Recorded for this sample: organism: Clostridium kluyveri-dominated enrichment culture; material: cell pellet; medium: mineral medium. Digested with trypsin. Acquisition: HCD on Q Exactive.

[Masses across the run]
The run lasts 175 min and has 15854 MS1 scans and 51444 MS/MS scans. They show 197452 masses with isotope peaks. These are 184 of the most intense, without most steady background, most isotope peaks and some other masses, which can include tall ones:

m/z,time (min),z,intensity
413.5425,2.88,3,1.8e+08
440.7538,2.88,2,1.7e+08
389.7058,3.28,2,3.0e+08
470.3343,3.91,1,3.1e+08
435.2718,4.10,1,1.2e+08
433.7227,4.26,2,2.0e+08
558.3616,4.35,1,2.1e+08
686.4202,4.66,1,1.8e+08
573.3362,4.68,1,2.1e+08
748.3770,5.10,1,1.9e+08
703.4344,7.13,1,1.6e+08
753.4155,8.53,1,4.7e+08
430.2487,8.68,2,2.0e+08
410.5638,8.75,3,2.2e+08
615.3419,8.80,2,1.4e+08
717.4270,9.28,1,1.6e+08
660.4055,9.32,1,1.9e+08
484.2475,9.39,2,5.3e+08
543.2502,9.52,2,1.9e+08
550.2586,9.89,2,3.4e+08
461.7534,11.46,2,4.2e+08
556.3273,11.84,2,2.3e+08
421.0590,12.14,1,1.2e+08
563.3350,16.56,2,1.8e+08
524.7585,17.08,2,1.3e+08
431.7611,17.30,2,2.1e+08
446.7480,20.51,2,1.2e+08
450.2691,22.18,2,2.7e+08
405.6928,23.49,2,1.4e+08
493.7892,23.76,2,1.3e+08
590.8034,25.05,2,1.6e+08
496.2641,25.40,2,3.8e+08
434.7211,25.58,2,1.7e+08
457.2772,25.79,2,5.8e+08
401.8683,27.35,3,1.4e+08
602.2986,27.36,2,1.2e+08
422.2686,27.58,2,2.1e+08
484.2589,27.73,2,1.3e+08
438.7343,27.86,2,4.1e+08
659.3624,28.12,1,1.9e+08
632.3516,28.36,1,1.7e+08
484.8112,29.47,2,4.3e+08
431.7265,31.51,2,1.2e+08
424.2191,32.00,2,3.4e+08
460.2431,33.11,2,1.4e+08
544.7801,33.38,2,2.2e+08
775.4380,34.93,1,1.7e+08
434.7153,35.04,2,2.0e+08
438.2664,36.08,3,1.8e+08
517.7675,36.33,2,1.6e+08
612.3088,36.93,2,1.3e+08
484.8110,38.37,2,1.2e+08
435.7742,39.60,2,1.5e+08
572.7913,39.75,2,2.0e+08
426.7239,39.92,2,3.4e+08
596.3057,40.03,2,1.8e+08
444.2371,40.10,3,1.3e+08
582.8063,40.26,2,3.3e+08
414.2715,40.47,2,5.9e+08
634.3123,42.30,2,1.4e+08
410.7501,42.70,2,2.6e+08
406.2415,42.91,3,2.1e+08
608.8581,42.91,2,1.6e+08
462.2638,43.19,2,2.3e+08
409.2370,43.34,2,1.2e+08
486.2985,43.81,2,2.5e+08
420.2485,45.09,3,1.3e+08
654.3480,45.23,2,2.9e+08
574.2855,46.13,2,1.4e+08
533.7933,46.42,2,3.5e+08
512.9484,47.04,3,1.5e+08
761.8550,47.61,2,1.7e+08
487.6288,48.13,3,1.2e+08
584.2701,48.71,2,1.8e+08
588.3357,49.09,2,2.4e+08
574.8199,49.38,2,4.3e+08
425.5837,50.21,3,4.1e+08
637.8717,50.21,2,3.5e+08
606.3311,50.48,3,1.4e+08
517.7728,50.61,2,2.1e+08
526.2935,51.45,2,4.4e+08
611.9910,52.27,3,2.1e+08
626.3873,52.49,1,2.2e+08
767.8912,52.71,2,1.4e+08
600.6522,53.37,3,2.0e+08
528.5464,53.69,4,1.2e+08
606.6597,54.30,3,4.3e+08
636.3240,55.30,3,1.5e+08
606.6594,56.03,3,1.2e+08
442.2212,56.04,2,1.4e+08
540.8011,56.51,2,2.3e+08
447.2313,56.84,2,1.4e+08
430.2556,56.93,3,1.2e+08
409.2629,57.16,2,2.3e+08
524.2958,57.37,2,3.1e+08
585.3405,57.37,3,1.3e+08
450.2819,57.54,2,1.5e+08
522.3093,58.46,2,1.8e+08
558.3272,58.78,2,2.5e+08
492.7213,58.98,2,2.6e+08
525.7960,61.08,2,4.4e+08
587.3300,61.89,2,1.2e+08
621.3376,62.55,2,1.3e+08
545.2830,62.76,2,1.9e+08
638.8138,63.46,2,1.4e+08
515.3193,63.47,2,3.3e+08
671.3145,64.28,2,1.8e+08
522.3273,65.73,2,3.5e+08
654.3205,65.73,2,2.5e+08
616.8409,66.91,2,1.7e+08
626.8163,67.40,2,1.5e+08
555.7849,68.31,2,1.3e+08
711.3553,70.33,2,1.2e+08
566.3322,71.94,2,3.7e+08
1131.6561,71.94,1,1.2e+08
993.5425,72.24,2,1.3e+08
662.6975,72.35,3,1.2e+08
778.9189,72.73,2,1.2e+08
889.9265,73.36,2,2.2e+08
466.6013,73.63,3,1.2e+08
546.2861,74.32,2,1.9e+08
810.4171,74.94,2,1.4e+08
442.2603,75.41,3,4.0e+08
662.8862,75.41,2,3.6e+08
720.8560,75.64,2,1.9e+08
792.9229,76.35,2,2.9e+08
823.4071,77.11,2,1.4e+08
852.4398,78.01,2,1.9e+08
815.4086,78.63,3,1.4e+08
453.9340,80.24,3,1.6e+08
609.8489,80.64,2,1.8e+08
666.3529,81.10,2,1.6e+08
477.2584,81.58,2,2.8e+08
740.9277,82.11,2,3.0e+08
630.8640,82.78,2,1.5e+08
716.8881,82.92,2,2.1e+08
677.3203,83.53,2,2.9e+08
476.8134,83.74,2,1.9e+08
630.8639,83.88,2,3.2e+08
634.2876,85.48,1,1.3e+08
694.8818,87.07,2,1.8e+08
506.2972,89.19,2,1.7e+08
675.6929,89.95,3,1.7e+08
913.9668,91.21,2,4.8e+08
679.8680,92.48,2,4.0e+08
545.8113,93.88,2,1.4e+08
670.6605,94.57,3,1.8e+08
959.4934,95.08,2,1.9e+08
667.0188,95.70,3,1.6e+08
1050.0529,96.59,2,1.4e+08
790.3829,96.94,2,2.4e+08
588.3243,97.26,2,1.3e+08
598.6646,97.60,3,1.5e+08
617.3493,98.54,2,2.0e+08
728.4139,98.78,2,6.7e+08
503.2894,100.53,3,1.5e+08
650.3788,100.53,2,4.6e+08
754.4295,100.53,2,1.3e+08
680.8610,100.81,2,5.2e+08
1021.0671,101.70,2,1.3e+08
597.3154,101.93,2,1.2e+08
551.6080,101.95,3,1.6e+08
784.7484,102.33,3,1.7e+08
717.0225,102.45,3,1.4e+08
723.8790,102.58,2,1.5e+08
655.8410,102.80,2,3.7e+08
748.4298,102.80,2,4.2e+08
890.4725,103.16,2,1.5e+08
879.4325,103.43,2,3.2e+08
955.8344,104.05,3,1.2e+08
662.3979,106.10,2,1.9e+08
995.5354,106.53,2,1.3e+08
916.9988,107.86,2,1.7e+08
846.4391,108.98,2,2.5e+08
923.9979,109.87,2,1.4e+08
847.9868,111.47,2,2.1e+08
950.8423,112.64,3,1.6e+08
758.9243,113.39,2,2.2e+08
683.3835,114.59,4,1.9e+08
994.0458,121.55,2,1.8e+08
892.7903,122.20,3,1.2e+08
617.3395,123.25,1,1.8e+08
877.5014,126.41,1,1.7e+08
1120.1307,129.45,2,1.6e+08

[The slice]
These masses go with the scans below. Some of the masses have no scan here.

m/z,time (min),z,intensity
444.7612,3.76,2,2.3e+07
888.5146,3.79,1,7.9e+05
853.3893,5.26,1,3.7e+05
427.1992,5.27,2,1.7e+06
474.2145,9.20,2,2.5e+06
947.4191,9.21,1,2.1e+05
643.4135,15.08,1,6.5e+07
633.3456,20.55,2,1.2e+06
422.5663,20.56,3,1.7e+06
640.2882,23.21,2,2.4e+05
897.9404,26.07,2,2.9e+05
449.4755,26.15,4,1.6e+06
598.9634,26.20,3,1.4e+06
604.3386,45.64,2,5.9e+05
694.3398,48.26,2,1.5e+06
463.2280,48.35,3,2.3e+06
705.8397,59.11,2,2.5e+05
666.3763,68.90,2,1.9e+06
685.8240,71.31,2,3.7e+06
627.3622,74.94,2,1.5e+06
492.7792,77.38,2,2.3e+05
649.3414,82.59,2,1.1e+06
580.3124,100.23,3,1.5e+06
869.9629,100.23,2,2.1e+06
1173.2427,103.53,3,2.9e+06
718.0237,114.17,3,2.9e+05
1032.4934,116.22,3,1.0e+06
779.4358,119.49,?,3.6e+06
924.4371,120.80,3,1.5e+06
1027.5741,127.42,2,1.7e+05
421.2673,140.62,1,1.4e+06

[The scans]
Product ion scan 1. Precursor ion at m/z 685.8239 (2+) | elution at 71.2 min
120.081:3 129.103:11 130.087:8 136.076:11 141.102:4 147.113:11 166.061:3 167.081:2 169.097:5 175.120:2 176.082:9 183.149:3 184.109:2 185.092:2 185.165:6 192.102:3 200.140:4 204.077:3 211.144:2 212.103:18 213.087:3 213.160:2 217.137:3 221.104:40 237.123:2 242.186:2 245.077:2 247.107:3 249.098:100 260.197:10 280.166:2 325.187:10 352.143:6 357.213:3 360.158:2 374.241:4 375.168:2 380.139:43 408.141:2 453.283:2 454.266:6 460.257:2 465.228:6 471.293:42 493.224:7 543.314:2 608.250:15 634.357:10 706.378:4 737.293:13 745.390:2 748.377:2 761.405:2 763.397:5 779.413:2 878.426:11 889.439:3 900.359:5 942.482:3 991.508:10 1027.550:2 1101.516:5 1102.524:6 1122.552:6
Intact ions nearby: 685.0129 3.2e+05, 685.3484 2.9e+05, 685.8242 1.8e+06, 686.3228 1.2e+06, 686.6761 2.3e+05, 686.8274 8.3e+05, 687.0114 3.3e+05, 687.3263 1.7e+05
Fragment ions:
* 129.10 = y1-H2O
* 130.09 = y1-NH3
* 136.08 = Imm-Y
* 147.11 = y1
* 184.11 = int PN-CO
* 212.10 = int PN
* 221.10 = a2
* 242.19 = y2-H2O
* 245.08 = int DE
* 249.10 = b2
* 260.20 = y2
* 325.19 = int PNL
* 352.14 = a3
* 357.21 = y3-NH3
* 360.16 = int MLD
* 374.24 = y3
* 375.17 = int YPN
* 380.14 = b3
* 408.14 = int DEY
* 453.28 = y4-H2O
* 454.27 = y4-NH3
* 465.23 = a4
* 471.29 = y4
* 493.22 = b4
* 608.25 = b5
* 634.36 = y5
* 737.29 = b6
* 745.39 = y6-H2O
* 763.40 = y6
* 878.43 = y7
* 900.36 = b7
* 991.51 = y8
* 1122.55 = y9
Match: (pyro)-QHMLDEYPNLK (0.99)

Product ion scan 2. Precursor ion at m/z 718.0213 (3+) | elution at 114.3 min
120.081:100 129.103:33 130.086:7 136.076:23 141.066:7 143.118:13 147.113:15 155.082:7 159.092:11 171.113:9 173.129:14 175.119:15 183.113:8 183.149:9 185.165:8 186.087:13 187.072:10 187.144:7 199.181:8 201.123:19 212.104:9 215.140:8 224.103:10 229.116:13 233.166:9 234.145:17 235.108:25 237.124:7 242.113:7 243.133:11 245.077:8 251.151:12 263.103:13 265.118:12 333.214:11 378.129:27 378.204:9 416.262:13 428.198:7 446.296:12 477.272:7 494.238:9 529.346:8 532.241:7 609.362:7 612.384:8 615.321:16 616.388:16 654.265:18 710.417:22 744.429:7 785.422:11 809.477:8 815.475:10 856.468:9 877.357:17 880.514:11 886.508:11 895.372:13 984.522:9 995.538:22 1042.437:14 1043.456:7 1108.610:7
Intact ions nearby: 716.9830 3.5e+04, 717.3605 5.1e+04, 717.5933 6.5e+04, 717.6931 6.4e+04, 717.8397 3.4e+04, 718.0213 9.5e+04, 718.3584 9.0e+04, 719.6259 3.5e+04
Fragment ions:
* 120.08 = Imm-F
* 129.10 = y1-H2O
* 130.09 = y1-NH3
* 136.08 = Imm-Y
* 143.12 = int AV-CO
* 147.11 = y1
* 155.08 = int PG
* 171.11 = int AV
* 173.13 = int VT-CO
* 183.11 = int VT-H2O
* 187.07 = int DA
* 201.12 = int VT
* 215.14 = y4-NH3++
* 224.10 = int PGS-H2O
* 229.12 = int LD
* 234.15 = y2
* 235.11 = int SF
* 237.12 = int TY-CO
* 242.11 = int PGS
* 251.15 = b2
* 265.12 = int TY
* 333.21 = y3
* 378.20 = int TYL
* 446.30 = y4
* 477.27 = int VTYL
* 494.24 = b4
* 609.36 = y5
* 654.27 = b5
* 710.42 = y6
* 809.48 = y7
* 877.36 = b8-H2O
* 880.51 = y8
* 895.37 = b8
* 995.54 = y9
* 1042.44 = b9
* 1108.61 = y10
Match: IHQDC(cam)PGSFLDAVTYLVSK as its M+2 isotope (0.90)

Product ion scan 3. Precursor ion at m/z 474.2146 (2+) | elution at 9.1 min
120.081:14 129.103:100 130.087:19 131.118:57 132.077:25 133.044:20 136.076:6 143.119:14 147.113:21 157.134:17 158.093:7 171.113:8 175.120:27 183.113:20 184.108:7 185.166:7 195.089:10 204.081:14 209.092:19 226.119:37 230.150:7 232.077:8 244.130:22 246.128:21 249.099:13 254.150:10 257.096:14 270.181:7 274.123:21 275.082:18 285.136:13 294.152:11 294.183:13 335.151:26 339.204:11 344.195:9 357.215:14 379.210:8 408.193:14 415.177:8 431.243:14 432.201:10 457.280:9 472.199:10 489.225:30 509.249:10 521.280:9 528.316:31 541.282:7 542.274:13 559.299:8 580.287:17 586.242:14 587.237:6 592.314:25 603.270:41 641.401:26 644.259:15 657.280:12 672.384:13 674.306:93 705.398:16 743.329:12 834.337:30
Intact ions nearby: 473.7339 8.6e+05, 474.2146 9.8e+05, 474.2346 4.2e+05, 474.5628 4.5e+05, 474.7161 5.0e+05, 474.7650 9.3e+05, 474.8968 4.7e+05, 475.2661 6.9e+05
Fragment ions:
* 133.04 = Imm-C(cam)
* 158.09 = y1-NH3
* 175.12 = y1
* 246.13 = a2
* 274.12 = b2
* 335.15 = y2
* 415.18 = y3-NH3
* 432.20 = y3
* 472.20 = y4-NH3
* 489.23 = y4
* 586.24 = y5-NH3
* 603.27 = y5
* 657.28 = y6-NH3
* 674.31 = y6
* 834.34 = y7
Match: LC(cam)ANGPC(cam)R (0.99)

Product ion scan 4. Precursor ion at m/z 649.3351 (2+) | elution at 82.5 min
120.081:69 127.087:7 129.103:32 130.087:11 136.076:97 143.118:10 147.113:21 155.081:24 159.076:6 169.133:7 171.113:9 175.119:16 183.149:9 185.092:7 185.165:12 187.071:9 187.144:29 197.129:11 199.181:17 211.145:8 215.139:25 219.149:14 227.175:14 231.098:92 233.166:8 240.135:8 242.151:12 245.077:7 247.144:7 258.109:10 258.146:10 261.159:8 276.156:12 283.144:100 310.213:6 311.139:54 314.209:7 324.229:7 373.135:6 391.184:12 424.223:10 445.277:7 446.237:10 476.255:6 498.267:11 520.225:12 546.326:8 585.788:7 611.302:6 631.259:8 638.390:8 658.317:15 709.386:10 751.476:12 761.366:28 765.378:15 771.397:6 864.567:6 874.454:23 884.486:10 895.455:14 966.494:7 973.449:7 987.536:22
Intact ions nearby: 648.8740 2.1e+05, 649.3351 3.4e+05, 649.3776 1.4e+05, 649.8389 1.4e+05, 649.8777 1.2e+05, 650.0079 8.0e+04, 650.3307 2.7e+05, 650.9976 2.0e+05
Fragment ions:
* 120.08 = Imm-F
* 129.10 = y1-H2O
* 130.09 = y1-NH3
* 136.08 = Imm-Y
* 147.11 = y1
* 199.18 = int II-CO
* 227.18 = int II
* 233.17 = int FI-CO
* 242.15 = int LQ
* 245.08 = int ED
* 258.11 = int QE
* 258.15 = y2-H2O
* 261.16 = int FI
* 276.16 = y2
* 283.14 = a2
* 311.14 = b2
* 373.14 = int QED
* 391.18 = y3
* 424.22 = b3
* 520.23 = y4
* 631.26 = y5-NH3
* 761.37 = y6
* 874.45 = y7
* 987.54 = y8
Match: YFIILQEDEK (0.99)

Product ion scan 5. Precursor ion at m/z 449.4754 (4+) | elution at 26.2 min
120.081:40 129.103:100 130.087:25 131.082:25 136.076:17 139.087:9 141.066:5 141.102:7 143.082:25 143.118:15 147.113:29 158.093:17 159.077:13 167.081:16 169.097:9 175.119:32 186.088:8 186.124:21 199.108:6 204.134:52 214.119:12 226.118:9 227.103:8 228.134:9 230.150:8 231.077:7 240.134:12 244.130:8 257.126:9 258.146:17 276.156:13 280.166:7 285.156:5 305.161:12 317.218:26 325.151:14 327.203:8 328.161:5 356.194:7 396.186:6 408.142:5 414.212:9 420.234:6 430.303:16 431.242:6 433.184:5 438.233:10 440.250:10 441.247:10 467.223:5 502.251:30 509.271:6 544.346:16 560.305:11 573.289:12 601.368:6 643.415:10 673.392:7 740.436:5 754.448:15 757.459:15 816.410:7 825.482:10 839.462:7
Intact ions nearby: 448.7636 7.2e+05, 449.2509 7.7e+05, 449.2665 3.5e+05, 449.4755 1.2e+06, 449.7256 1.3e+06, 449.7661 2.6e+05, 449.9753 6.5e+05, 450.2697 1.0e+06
Fragment ions:
* 129.10 = y1-H2O
* 130.09 = y1-NH3
* 131.08 = a2
* 136.08 = Imm-Y
* 141.07 = b2-H2O
* 147.11 = y1
* 159.08 = b2
* 258.15 = y2-H2O
* 276.16 = y2
* 408.14 = int YDE
* 441.25 = b5-H2O
* 502.25 = y4
* 573.29 = y5
* 816.41 = y7
Match: ASATKYDEIDKAPEEK (0.90)

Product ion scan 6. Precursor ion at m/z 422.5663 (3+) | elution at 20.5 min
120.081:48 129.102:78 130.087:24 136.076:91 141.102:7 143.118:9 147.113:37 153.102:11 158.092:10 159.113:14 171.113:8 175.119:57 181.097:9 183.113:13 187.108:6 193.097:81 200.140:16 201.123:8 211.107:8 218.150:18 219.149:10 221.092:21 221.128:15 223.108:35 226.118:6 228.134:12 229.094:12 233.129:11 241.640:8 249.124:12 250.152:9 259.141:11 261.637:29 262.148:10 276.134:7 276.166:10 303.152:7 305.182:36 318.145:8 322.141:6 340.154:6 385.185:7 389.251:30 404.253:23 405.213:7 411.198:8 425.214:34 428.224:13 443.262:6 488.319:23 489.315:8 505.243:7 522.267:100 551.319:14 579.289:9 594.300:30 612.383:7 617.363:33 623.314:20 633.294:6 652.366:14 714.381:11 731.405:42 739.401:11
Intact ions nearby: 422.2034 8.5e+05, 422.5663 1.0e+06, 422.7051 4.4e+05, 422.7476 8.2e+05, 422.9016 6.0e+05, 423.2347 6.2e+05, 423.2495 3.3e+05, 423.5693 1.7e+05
Fragment ions:
* 120.08 = Imm-F
* 129.10 = y1-H2O
* 130.09 = y1-NH3
* 147.11 = y1
* 183.11 = b2-NH3
* 200.14 = b2
* 201.12 = y2-NH3
* 218.15 = y2
* 276.17 = y5++
* 305.18 = y3
* 404.25 = y4
* 405.21 = int FVSA
* 411.20 = b4-NH3
* 428.22 = b4
* 551.32 = y5
* 652.37 = y6
* 739.40 = y7
Match: AKNNVSTFVSAK (0.99)

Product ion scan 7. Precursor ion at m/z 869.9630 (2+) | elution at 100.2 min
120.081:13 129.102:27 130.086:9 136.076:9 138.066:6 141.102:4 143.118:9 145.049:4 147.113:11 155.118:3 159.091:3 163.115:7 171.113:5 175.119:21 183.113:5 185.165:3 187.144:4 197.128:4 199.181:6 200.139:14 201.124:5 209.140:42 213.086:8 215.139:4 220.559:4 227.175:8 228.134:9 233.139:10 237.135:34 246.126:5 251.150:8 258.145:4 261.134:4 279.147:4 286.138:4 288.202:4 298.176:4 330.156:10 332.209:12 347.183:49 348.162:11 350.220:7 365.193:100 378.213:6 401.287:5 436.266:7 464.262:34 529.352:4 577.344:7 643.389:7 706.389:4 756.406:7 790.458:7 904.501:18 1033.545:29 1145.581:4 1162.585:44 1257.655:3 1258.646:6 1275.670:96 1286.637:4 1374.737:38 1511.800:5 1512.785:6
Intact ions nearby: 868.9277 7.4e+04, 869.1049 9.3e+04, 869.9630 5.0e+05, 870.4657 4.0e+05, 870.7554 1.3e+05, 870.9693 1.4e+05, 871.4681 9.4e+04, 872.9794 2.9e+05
Fragment ions:
* 120.08 = Imm-F
* 175.12 = y1
* 199.18 = int LI-CO
* 200.14 = a2
* 209.14 = int HV-CO
* 227.18 = int LI
* 228.13 = b2
* 237.14 = int HV
* 251.15 = int LH
* 288.20 = y2
* 347.18 = b3-H2O
* 350.22 = int LHV
* 365.19 = b3
* 401.29 = y3
* 436.27 = a4
* 464.26 = b4
* 529.35 = y4
* 577.34 = b5
* 643.39 = y5
* 706.39 = b6
* 756.41 = y12++
* 790.46 = y6
* 904.50 = y7
* 1033.55 = y8
* 1162.59 = y9
* 1257.66 = y10-H2O
* 1258.65 = y10-NH3
* 1275.67 = y10
* 1374.74 = y11
* 1511.80 = y12
Match: NLHVLEENFNQLIR (0.99)

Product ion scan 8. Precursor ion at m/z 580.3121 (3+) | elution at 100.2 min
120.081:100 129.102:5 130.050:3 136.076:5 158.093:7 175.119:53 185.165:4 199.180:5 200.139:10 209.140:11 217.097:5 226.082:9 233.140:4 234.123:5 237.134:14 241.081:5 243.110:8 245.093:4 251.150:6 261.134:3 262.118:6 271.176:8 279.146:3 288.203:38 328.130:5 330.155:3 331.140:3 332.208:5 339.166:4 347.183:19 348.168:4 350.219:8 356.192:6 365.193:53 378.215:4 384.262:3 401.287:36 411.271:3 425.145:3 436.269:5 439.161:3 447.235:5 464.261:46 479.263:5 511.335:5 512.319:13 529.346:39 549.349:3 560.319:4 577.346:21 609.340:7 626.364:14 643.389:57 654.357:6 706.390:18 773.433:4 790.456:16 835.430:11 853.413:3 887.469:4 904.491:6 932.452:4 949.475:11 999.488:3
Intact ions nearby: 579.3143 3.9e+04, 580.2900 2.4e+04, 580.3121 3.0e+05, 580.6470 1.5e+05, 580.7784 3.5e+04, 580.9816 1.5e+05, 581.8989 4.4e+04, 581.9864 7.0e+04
The same neutral mass as scan 7, at another charge and at about the same time. Shared peaks include that scan's b5, b6, y1, y2, y3, y4, y5 and y6.
Fragment ions:
* 120.08 = Imm-F
* 158.09 = y1-NH3
* 175.12 = y1
* 200.14 = a2
* 209.14 = int HV-CO
* 234.12 = int NF-CO
* 237.13 = int HV
* 243.11 = int NQ
* 251.15 = int LH
* 262.12 = int NF
* 271.18 = y2-NH3
* 288.20 = y2
* 347.18 = b3-H2O
* 348.17 = b3-NH3
* 350.22 = int LHV
* 356.19 = int NQL
* 365.19 = b3
* 384.26 = y3-NH3
* 401.29 = y3
* 436.27 = a4
* 447.24 = b4-NH3
* 464.26 = b4
* 479.26 = int HVLE
* 511.34 = y4-H2O
* 512.32 = y4-NH3
* 529.35 = y4
* 549.35 = a5
* 560.32 = b5-NH3
* 577.35 = b5
* 626.36 = y5-NH3
* 643.39 = y5
* 706.39 = b6
* 773.43 = y6-NH3
* 790.46 = y6
* 835.43 = b7
* 887.47 = y7-NH3
* 932.45 = b8-NH3
* 949.48 = b8
Match: NLHVLEENFNQLIR (0.99)

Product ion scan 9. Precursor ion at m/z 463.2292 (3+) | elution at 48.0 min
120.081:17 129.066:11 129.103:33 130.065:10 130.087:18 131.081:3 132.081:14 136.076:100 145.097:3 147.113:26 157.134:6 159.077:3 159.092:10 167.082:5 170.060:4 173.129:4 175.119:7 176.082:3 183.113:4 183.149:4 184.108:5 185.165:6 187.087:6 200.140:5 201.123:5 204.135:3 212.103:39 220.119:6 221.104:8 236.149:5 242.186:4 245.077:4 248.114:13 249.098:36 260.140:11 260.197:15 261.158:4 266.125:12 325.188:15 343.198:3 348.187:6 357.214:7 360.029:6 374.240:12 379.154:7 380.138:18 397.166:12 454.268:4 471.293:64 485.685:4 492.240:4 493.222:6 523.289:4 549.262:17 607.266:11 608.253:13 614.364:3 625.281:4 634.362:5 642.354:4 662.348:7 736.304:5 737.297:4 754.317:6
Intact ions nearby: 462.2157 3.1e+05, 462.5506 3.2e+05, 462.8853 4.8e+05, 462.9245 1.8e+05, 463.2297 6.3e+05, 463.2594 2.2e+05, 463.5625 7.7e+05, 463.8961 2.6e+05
Compared with scan 1, the neutral mass is about 17.03 Da heavier. The peaks in common include that scan's y1, y2, y3, y4 and y5. Moved by the same mass: that scan's b2 to 266.13, b3 to 397.17, b5 to 625.28, b6 to 754.32.
Fragment ions:
* 129.10 = y1-H2O
* 130.09 = y1-NH3
* 136.08 = Imm-Y
* 147.11 = y1
* 184.11 = int PN-CO
* 212.10 = int PN
* 236.15 = y4++
* 242.19 = y2-H2O
* 245.08 = int DE
* 248.11 = b2-H2O
* 249.10 = b2-NH3
* 260.20 = y2
* 266.13 = b2
* 325.19 = int PNL
* 357.21 = y3-NH3
* 374.24 = y3
* 379.15 = b3-H2O
* 380.14 = b3-NH3
* 397.17 = b3
* 454.27 = y4-NH3
* 471.29 = y4
* 492.24 = b4-H2O
* 493.22 = b4-NH3
* 607.27 = b5-H2O
* 608.25 = b5-NH3
* 625.28 = b5
* 634.36 = y5
* 736.30 = b6-H2O
* 737.30 = b6-NH3
* 754.32 = b6
Match: QHMLDEYPNLK (0.99)

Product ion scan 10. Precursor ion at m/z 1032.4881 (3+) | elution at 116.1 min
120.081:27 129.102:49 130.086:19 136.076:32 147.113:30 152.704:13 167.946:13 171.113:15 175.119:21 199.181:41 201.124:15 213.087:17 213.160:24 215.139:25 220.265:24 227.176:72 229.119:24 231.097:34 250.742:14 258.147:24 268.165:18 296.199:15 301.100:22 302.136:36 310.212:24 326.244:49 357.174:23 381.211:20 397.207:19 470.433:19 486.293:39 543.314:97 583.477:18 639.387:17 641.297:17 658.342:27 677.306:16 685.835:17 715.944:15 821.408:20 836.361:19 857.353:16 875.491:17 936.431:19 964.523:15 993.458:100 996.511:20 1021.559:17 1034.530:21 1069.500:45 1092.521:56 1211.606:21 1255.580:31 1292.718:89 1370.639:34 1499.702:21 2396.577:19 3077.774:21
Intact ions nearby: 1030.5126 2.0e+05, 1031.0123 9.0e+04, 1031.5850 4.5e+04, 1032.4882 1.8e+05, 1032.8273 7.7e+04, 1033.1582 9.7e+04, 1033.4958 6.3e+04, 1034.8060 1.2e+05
Fragment ions:
* 120.08 = Imm-F
* 129.10 = y1-H2O
* 130.09 = y1-NH3
* 136.08 = Imm-Y
* 147.11 = y1
* 258.15 = y2-H2O
* 268.17 = int GPL
* 302.14 = int TEA
* 357.17 = int IDQ
* 397.21 = int GPLE
* 486.29 = y4
* 543.31 = y5
* 641.30 = b12-H2O++
* 658.34 = y6
* 677.31 = b13-NH3++
* 821.41 = y7
* 857.35 = b8
* 936.43 = y8
* 993.46 = y9
* 1069.50 = b10
* 1092.52 = y10
* 1255.58 = y11
* 1370.64 = b13
Match: GNNFTGHELVTEAIIDQYVGDYDGPLEK as its M+1 isotope (0.60) or GNNFTGHELVTEAIIDQ(deam)YVGDYDGPLEK (0.30)
A deamidated peptide is hard to tell from a heavier isotope of the unmodified one.

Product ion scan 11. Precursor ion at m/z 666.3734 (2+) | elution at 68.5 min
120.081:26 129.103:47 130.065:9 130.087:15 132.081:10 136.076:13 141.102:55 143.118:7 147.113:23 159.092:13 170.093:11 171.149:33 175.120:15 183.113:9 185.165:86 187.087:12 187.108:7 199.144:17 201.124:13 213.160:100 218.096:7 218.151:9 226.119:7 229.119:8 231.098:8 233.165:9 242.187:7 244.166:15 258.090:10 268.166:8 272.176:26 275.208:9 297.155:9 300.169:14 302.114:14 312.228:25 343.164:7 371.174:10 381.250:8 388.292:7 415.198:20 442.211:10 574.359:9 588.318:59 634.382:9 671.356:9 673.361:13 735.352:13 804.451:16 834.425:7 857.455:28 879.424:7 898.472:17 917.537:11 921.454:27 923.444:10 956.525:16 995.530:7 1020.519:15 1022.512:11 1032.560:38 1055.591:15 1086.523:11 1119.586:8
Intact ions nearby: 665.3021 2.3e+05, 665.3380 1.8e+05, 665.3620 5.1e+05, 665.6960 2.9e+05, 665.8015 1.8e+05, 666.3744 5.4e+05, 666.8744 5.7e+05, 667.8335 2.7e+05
Fragment ions:
* 129.10 = y1-H2O
* 130.09 = y1-NH3
* 147.11 = y1
* 185.17 = a2
* 201.12 = y2-NH3
* 213.16 = b2
* 218.15 = y2
* 312.23 = b3
* 371.17 = int PC(cam)L
* 442.21 = int PC(cam)LA
* 588.32 = y5
* 671.36 = y6-CH4SO
* 735.35 = y6
* 834.43 = y7
* 857.46 = y8-CH4SO
* 921.45 = y8
* 956.53 = y9-CH4SO
* 1020.52 = y9
* 1055.59 = y10-CH4SO
* 1119.59 = y10
Match: LVVVSVM(ox)PC(cam)LAK (0.99)

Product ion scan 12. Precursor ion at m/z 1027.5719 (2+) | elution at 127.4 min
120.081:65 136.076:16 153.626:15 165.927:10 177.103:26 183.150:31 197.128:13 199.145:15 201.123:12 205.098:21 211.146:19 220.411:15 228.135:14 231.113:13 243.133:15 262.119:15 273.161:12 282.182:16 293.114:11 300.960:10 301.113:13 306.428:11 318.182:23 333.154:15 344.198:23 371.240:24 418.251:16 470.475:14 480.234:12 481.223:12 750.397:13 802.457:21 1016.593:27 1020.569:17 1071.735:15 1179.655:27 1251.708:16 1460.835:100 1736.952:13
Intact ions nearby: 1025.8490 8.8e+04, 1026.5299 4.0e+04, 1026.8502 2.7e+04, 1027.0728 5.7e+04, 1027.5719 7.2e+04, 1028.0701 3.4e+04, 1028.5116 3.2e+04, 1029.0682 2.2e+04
Fragment ions:
* 120.08 = Imm-F
* 136.08 = Imm-Y
* 177.10 = a2
* 183.15 = int PI-CO
* 197.13 = int VP
* 205.10 = b2
* 211.15 = int PI
* 282.18 = int API
* 318.18 = b3
* 333.15 = int GAGF
* 344.20 = int FVP
* 371.24 = y3
* 802.46 = y8
* 1016.59 = y10
* 1179.66 = y11
* 1460.84 = y14
Match: GFLFGAPIAYTLGAGFVPVR as its M+1 isotope (0.90)

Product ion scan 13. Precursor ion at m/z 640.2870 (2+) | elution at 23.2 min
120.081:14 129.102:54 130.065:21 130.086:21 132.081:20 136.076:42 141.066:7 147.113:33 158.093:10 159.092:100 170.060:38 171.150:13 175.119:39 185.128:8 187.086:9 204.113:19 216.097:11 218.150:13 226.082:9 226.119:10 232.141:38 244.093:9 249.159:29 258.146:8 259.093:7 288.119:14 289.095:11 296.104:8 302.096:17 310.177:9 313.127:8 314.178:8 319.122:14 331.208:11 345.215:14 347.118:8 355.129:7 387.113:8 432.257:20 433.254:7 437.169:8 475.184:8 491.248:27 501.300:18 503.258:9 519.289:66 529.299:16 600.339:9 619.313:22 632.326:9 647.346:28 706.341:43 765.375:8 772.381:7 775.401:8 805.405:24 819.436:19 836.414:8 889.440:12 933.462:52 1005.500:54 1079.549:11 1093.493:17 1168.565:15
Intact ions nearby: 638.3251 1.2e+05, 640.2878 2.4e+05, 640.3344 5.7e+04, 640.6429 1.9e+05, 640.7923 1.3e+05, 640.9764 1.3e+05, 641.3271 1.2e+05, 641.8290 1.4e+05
Fragment ions:
* 129.10 = y1-H2O
* 130.09 = y1-NH3
* 147.11 = y1
* 159.09 = Imm-W
* 218.15 = y2
* 258.15 = int AVS
* 288.12 = int SEA
* 289.10 = int C(cam)GA
* 319.12 = a2
* 347.12 = b2
* 475.18 = b4
* 491.25 = y5
* 619.31 = y6
* 706.34 = y7
* 805.41 = y8
* 933.46 = y10
* 1093.49 = y11
Match: WC(cam)GAVSQGSEAK (0.90)

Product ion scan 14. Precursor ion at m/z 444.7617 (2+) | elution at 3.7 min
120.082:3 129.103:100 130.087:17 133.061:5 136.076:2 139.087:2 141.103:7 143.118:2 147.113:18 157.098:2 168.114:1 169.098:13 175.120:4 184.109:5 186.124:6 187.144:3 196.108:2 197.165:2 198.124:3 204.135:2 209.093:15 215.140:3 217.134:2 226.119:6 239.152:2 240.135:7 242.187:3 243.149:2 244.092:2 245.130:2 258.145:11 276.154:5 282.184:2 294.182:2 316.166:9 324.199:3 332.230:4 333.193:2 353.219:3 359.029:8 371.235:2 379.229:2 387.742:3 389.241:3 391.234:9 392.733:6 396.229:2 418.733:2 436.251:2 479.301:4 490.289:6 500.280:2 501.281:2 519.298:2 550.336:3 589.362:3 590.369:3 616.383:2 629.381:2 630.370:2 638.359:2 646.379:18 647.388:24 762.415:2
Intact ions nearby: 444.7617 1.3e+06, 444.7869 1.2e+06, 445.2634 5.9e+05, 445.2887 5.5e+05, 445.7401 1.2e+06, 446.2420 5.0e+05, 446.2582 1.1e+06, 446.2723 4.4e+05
Fragment ions:
* 129.10 = y1-H2O
* 130.09 = y1-NH3
* 147.11 = y1
* 226.12 = b2-NH3
* 243.15 = b2
* 258.15 = y2-H2O
* 276.15 = y2
* 371.24 = y3-H2O
* 379.23 = y7-NH3++
* 387.74 = y7++
* 389.24 = y3
* 436.25 = prec-NH3++
* 490.29 = y4
* 500.28 = b5
* 589.36 = y5
* 646.38 = y6
Match: NKGVTLEK (0.99)

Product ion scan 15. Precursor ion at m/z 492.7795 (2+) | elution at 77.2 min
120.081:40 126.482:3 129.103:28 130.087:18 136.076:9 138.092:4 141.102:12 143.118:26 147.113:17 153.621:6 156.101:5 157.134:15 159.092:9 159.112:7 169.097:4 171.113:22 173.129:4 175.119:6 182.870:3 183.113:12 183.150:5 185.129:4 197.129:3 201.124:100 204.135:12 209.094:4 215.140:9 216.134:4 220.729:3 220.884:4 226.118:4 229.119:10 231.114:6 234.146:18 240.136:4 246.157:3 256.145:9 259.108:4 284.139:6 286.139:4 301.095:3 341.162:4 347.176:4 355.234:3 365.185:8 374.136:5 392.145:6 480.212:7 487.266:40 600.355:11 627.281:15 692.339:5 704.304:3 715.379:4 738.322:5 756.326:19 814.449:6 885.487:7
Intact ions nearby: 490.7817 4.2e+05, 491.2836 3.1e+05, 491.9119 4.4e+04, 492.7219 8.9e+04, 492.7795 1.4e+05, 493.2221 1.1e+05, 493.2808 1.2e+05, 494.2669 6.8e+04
Fragment ions:
* 129.10 = y1-H2O
* 130.09 = y1-NH3
* 143.12 = a2
* 147.11 = y1
* 159.09 = Imm-W
* 171.11 = b2
* 204.14 = y2
* 286.14 = int AVD
* 341.16 = int PWG
* 487.27 = y4
* 600.36 = y5
* 715.38 = y6
* 814.45 = y7
* 885.49 = y8
Match: VAVDLPWGK (0.99)

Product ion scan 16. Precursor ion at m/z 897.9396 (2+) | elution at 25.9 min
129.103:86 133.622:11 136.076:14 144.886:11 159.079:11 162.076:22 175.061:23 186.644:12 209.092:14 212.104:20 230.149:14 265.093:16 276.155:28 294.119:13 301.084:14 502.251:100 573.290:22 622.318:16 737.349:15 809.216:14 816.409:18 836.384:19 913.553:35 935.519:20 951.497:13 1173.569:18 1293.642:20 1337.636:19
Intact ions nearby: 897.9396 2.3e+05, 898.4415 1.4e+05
The same neutral mass as scan 5, at another charge and at about the same time. The peaks in common include scan 5's b2, y2, y4, y5 and y7.
Fragment ions:
* 129.10 = y1-H2O
* 136.08 = Imm-Y
* 159.08 = b2
* 212.10 = b3-H2O
* 230.15 = int TK
* 276.16 = y2
* 502.25 = y4
* 573.29 = y5
* 622.32 = b6
* 737.35 = b7
* 816.41 = y7
* 1173.57 = y10
* 1293.64 = b12
Match: ASATKYDEIDKAPEEK (0.90)

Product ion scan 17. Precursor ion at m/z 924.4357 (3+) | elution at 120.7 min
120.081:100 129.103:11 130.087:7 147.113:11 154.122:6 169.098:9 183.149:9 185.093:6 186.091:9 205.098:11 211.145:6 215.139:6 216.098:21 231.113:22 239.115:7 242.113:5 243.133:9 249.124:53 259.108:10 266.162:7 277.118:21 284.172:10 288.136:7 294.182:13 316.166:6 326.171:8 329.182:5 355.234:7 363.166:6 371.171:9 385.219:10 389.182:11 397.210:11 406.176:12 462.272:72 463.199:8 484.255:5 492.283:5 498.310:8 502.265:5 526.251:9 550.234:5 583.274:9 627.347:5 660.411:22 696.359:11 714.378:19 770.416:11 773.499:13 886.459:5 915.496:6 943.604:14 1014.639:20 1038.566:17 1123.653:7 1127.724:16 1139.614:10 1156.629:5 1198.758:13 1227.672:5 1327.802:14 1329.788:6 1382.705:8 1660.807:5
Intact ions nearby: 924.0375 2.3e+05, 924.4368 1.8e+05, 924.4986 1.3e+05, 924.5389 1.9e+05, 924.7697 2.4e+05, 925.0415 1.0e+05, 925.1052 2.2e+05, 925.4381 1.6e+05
Fragment ions:
* 120.08 = Imm-F
* 129.10 = y1-H2O
* 130.09 = y1-NH3
* 147.11 = y1
* 183.15 = int PL-CO
* 205.10 = int FG
* 211.15 = int PL
* 215.14 = int LT
* 216.10 = int SQ
* 239.12 = int TH
* 243.13 = int EL
* 249.12 = a2
* 259.11 = b2-H2O
* 266.16 = y2-H2O
* 277.12 = b2
* 284.17 = y2
* 329.18 = int SQL
* 363.17 = int SQF
* 385.22 = y3
* 406.18 = b3-H2O
* 463.20 = b4-H2O
* 498.31 = y4
* 550.23 = b5-H2O
* 627.35 = y5
* 696.36 = y6-H2O
* 714.38 = y6
* 1038.57 = y9
* 1139.61 = y10
* 1382.71 = y12
* 1660.81 = y14
Match: EFFGSSQLSQFMDQTNPLSELTHK (0.90)

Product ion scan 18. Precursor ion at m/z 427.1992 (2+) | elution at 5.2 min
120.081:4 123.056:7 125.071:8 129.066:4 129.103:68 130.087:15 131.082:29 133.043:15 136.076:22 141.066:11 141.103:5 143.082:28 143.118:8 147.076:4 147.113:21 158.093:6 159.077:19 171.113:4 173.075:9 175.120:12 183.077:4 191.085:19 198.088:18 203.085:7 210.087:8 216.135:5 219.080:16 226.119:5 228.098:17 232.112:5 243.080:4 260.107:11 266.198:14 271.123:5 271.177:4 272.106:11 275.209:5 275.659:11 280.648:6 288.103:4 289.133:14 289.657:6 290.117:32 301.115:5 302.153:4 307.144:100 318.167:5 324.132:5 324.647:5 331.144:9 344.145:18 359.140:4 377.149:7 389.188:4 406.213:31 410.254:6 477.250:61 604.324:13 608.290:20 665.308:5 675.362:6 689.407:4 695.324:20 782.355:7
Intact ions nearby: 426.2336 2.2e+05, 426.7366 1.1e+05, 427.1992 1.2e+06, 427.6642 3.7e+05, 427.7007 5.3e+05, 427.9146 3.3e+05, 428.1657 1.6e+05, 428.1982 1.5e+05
Fragment ions:
* 129.10 = y1-H2O
* 130.09 = y1-NH3
* 131.08 = a2
* 133.04 = Imm-C(cam)
* 141.07 = b2-H2O
* 143.12 = int AV-CO
* 147.11 = y1
* 159.08 = b2
* 171.11 = int AV
* 191.09 = int SM-CO
* 203.09 = int MA
* 219.08 = int SM
* 228.10 = b3-H2O
* 232.11 = int VC(cam)-CO
* 260.11 = int VC(cam)
* 289.13 = y2-H2O
* 290.12 = y2-NH3
* 302.15 = int MAV
* 307.14 = y2
* 331.14 = int AVC(cam)
* 359.14 = b4-H2O
* 377.15 = b4
* 389.19 = y3-NH3
* 406.21 = y3
* 477.25 = y4
* 608.29 = y5
* 695.32 = y6
* 782.36 = y7
Match: ASSMAVC(cam)K (0.99)

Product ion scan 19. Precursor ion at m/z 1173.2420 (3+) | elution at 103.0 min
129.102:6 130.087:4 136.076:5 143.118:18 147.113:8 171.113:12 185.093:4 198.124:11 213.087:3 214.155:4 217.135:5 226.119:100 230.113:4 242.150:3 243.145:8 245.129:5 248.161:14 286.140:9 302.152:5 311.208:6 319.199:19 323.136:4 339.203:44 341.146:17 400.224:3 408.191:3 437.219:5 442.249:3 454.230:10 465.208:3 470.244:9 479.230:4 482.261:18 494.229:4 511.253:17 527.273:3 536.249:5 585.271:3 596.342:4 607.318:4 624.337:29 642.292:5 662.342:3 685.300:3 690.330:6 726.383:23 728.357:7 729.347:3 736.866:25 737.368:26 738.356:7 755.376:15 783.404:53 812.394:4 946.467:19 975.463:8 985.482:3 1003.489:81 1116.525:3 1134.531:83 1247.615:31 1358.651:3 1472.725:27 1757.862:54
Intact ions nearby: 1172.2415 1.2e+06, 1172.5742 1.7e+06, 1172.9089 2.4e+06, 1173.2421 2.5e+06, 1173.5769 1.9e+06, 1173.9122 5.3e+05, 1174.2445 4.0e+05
Fragment ions: nothing assigned
Match: no peptide assigned

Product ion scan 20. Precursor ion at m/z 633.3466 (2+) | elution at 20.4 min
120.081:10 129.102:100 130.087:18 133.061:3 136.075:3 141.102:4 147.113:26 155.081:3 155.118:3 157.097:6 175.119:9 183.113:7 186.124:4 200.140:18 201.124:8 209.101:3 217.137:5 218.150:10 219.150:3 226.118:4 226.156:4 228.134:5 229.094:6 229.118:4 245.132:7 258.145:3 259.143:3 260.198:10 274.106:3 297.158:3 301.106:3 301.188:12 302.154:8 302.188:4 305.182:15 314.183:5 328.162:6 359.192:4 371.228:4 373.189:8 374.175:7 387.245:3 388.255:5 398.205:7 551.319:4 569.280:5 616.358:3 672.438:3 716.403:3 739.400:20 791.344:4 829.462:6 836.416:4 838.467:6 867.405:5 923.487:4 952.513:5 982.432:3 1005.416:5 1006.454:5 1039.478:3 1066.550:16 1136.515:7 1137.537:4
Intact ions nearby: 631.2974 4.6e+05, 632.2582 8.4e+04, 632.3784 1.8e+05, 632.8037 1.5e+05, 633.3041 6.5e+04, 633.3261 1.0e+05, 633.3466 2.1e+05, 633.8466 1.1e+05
Same neutral mass as scan 6, at another charge and at about the same time. Shared peaks include that scan's b2, y1, y2, y3, y5 and y7.
Fragment ions:
* 120.08 = Imm-F
* 129.10 = y1-H2O
* 130.09 = y1-NH3
* 147.11 = y1
* 183.11 = b2-NH3
* 200.14 = b2
* 201.12 = y2-NH3
* 218.15 = y2
* 258.15 = int VSA
* 297.16 = b3-NH3
* 305.18 = y3
* 314.18 = b3
* 328.16 = int NNV
* 551.32 = y5
* 739.40 = y7
* 838.47 = y8
* 952.51 = y9
* 1066.55 = y10
Match: AKNNVSTFVSAK (0.99)

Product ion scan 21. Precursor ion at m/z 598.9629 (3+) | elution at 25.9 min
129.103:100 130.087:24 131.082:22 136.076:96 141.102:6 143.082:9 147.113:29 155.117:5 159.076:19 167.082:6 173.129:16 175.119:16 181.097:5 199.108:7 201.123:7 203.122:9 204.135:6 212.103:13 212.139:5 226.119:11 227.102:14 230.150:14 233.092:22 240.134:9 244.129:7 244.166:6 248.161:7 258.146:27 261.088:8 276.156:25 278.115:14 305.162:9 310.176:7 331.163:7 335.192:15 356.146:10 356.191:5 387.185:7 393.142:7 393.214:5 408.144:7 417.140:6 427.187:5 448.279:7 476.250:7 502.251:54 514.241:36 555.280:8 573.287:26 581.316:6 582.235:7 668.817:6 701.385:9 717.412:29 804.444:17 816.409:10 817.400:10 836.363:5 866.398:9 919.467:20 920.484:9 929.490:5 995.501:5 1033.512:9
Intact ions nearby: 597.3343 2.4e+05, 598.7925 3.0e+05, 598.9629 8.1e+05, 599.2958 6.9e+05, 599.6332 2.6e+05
The same neutral mass as scan 16, at another charge and at about the same time. Shared peaks include that scan's b2, y2, y4, y5 and y7.
Fragment ions:
* 129.10 = y1-H2O
* 130.09 = y1-NH3
* 131.08 = a2
* 136.08 = Imm-Y
* 147.11 = y1
* 159.08 = b2
* 199.11 = int PE-CO
* 212.10 = b3-H2O
* 212.14 = int TK-H2O
* 227.10 = int PE
* 230.15 = int TK
* 244.13 = int DK
* 258.15 = y2-H2O
* 276.16 = y2
* 331.16 = b4
* 356.15 = int PEE
* 387.19 = y3-H2O
* 393.21 = int TKY
* 502.25 = y4
* 555.28 = y5-H2O
* 573.29 = y5
* 668.82 = y11++
* 701.39 = y6
* 816.41 = y7
* 929.49 = y8
Match: ASATKYDEIDKAPEEK (0.99)

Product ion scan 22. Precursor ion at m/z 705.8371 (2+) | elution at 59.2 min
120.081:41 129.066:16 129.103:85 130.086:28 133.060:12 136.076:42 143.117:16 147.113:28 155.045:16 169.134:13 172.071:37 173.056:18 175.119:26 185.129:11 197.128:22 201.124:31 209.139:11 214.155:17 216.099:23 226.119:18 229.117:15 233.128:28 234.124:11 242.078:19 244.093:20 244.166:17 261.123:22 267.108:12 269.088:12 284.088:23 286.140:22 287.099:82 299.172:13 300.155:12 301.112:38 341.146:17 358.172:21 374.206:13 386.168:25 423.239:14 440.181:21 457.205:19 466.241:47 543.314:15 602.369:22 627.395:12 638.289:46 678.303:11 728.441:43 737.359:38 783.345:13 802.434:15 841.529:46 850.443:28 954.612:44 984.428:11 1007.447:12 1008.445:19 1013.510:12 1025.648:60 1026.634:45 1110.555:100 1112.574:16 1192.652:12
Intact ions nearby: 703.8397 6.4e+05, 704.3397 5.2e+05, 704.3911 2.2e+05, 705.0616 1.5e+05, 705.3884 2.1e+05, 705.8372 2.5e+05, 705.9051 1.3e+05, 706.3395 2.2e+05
Fragment ions:
* 136.08 = Imm-Y
* 155.05 = b2-NH3
* 172.07 = b2
* 175.12 = y1
* 284.09 = b3-NH3
* 301.11 = b3
* 374.21 = int PYL
* 466.24 = y4
* 638.29 = y6
* 737.36 = y7
* 850.44 = y8
* 1013.51 = y9
* 1110.56 = y10
Match: NGEPYLVGDGYAR (0.99)

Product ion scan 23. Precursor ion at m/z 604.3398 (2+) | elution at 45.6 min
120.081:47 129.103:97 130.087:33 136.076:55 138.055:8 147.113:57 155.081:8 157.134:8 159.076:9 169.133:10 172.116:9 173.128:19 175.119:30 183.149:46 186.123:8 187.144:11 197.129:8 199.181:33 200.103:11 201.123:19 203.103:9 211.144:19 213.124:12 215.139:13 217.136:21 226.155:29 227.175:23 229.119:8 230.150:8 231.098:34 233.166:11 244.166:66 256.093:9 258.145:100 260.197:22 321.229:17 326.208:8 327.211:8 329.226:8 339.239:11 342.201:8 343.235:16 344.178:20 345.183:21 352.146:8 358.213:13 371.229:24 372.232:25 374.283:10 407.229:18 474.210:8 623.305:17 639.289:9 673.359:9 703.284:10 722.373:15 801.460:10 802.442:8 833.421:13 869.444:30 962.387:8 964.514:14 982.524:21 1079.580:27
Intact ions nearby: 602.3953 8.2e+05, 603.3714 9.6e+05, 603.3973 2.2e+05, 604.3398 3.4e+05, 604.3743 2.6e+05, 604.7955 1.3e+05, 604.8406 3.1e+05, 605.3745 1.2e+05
Fragment ions:
* 120.08 = Imm-F
* 129.10 = y1-H2O
* 130.09 = y1-NH3
* 136.08 = Imm-Y
* 147.11 = y1
* 226.16 = b2
* 244.17 = y2
* 321.23 = b3-H2O
* 339.24 = b3
* 358.21 = int PIF
* 407.23 = y3
* 623.31 = y5
* 673.36 = int PIFVTD
* 722.37 = y6
* 869.44 = y7
* 964.51 = b8
* 982.52 = y8
* 1079.58 = y9
Match: KPIFVTDYPK (0.99)

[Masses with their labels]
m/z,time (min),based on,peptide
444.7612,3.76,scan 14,NKGVTLEK
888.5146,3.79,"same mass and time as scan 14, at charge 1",NKGVTLEK
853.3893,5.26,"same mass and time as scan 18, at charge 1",ASSMAVC(cam)K
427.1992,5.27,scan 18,ASSMAVC(cam)K
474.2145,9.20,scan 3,LC(cam)ANGPC(cam)R
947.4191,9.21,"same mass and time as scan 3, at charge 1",LC(cam)ANGPC(cam)R
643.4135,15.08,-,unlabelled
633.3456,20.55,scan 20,AKNNVSTFVSAK
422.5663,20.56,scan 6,AKNNVSTFVSAK
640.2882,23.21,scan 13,WC(cam)GAVSQGSEAK
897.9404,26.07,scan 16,ASATKYDEIDKAPEEK
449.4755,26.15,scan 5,ASATKYDEIDKAPEEK
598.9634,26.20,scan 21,ASATKYDEIDKAPEEK
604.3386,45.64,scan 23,KPIFVTDYPK
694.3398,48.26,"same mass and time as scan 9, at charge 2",QHMLDEYPNLK
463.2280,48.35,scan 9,QHMLDEYPNLK
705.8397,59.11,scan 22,NGEPYLVGDGYAR
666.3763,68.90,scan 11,LVVVSVM(ox)PC(cam)LAK
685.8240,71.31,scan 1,(pyro)-QHMLDEYPNLK
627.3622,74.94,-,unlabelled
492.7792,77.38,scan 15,VAVDLPWGK
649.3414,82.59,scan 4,YFIILQEDEK
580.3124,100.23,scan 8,NLHVLEENFNQLIR
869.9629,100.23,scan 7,NLHVLEENFNQLIR
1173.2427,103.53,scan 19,unlabelled
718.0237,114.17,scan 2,IHQDC(cam)PGSFLDAVTYLVSK as its M+2 isotope
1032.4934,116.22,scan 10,GNNFTGHELVTEAIIDQYVGDYDGPLEK as its M+1 isotope (uncertain)
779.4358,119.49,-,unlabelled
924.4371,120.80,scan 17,EFFGSSQLSQFMDQTNPLSELTHK
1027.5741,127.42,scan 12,GFLFGAPIAYTLGAGFVPVR as its M+1 isotope
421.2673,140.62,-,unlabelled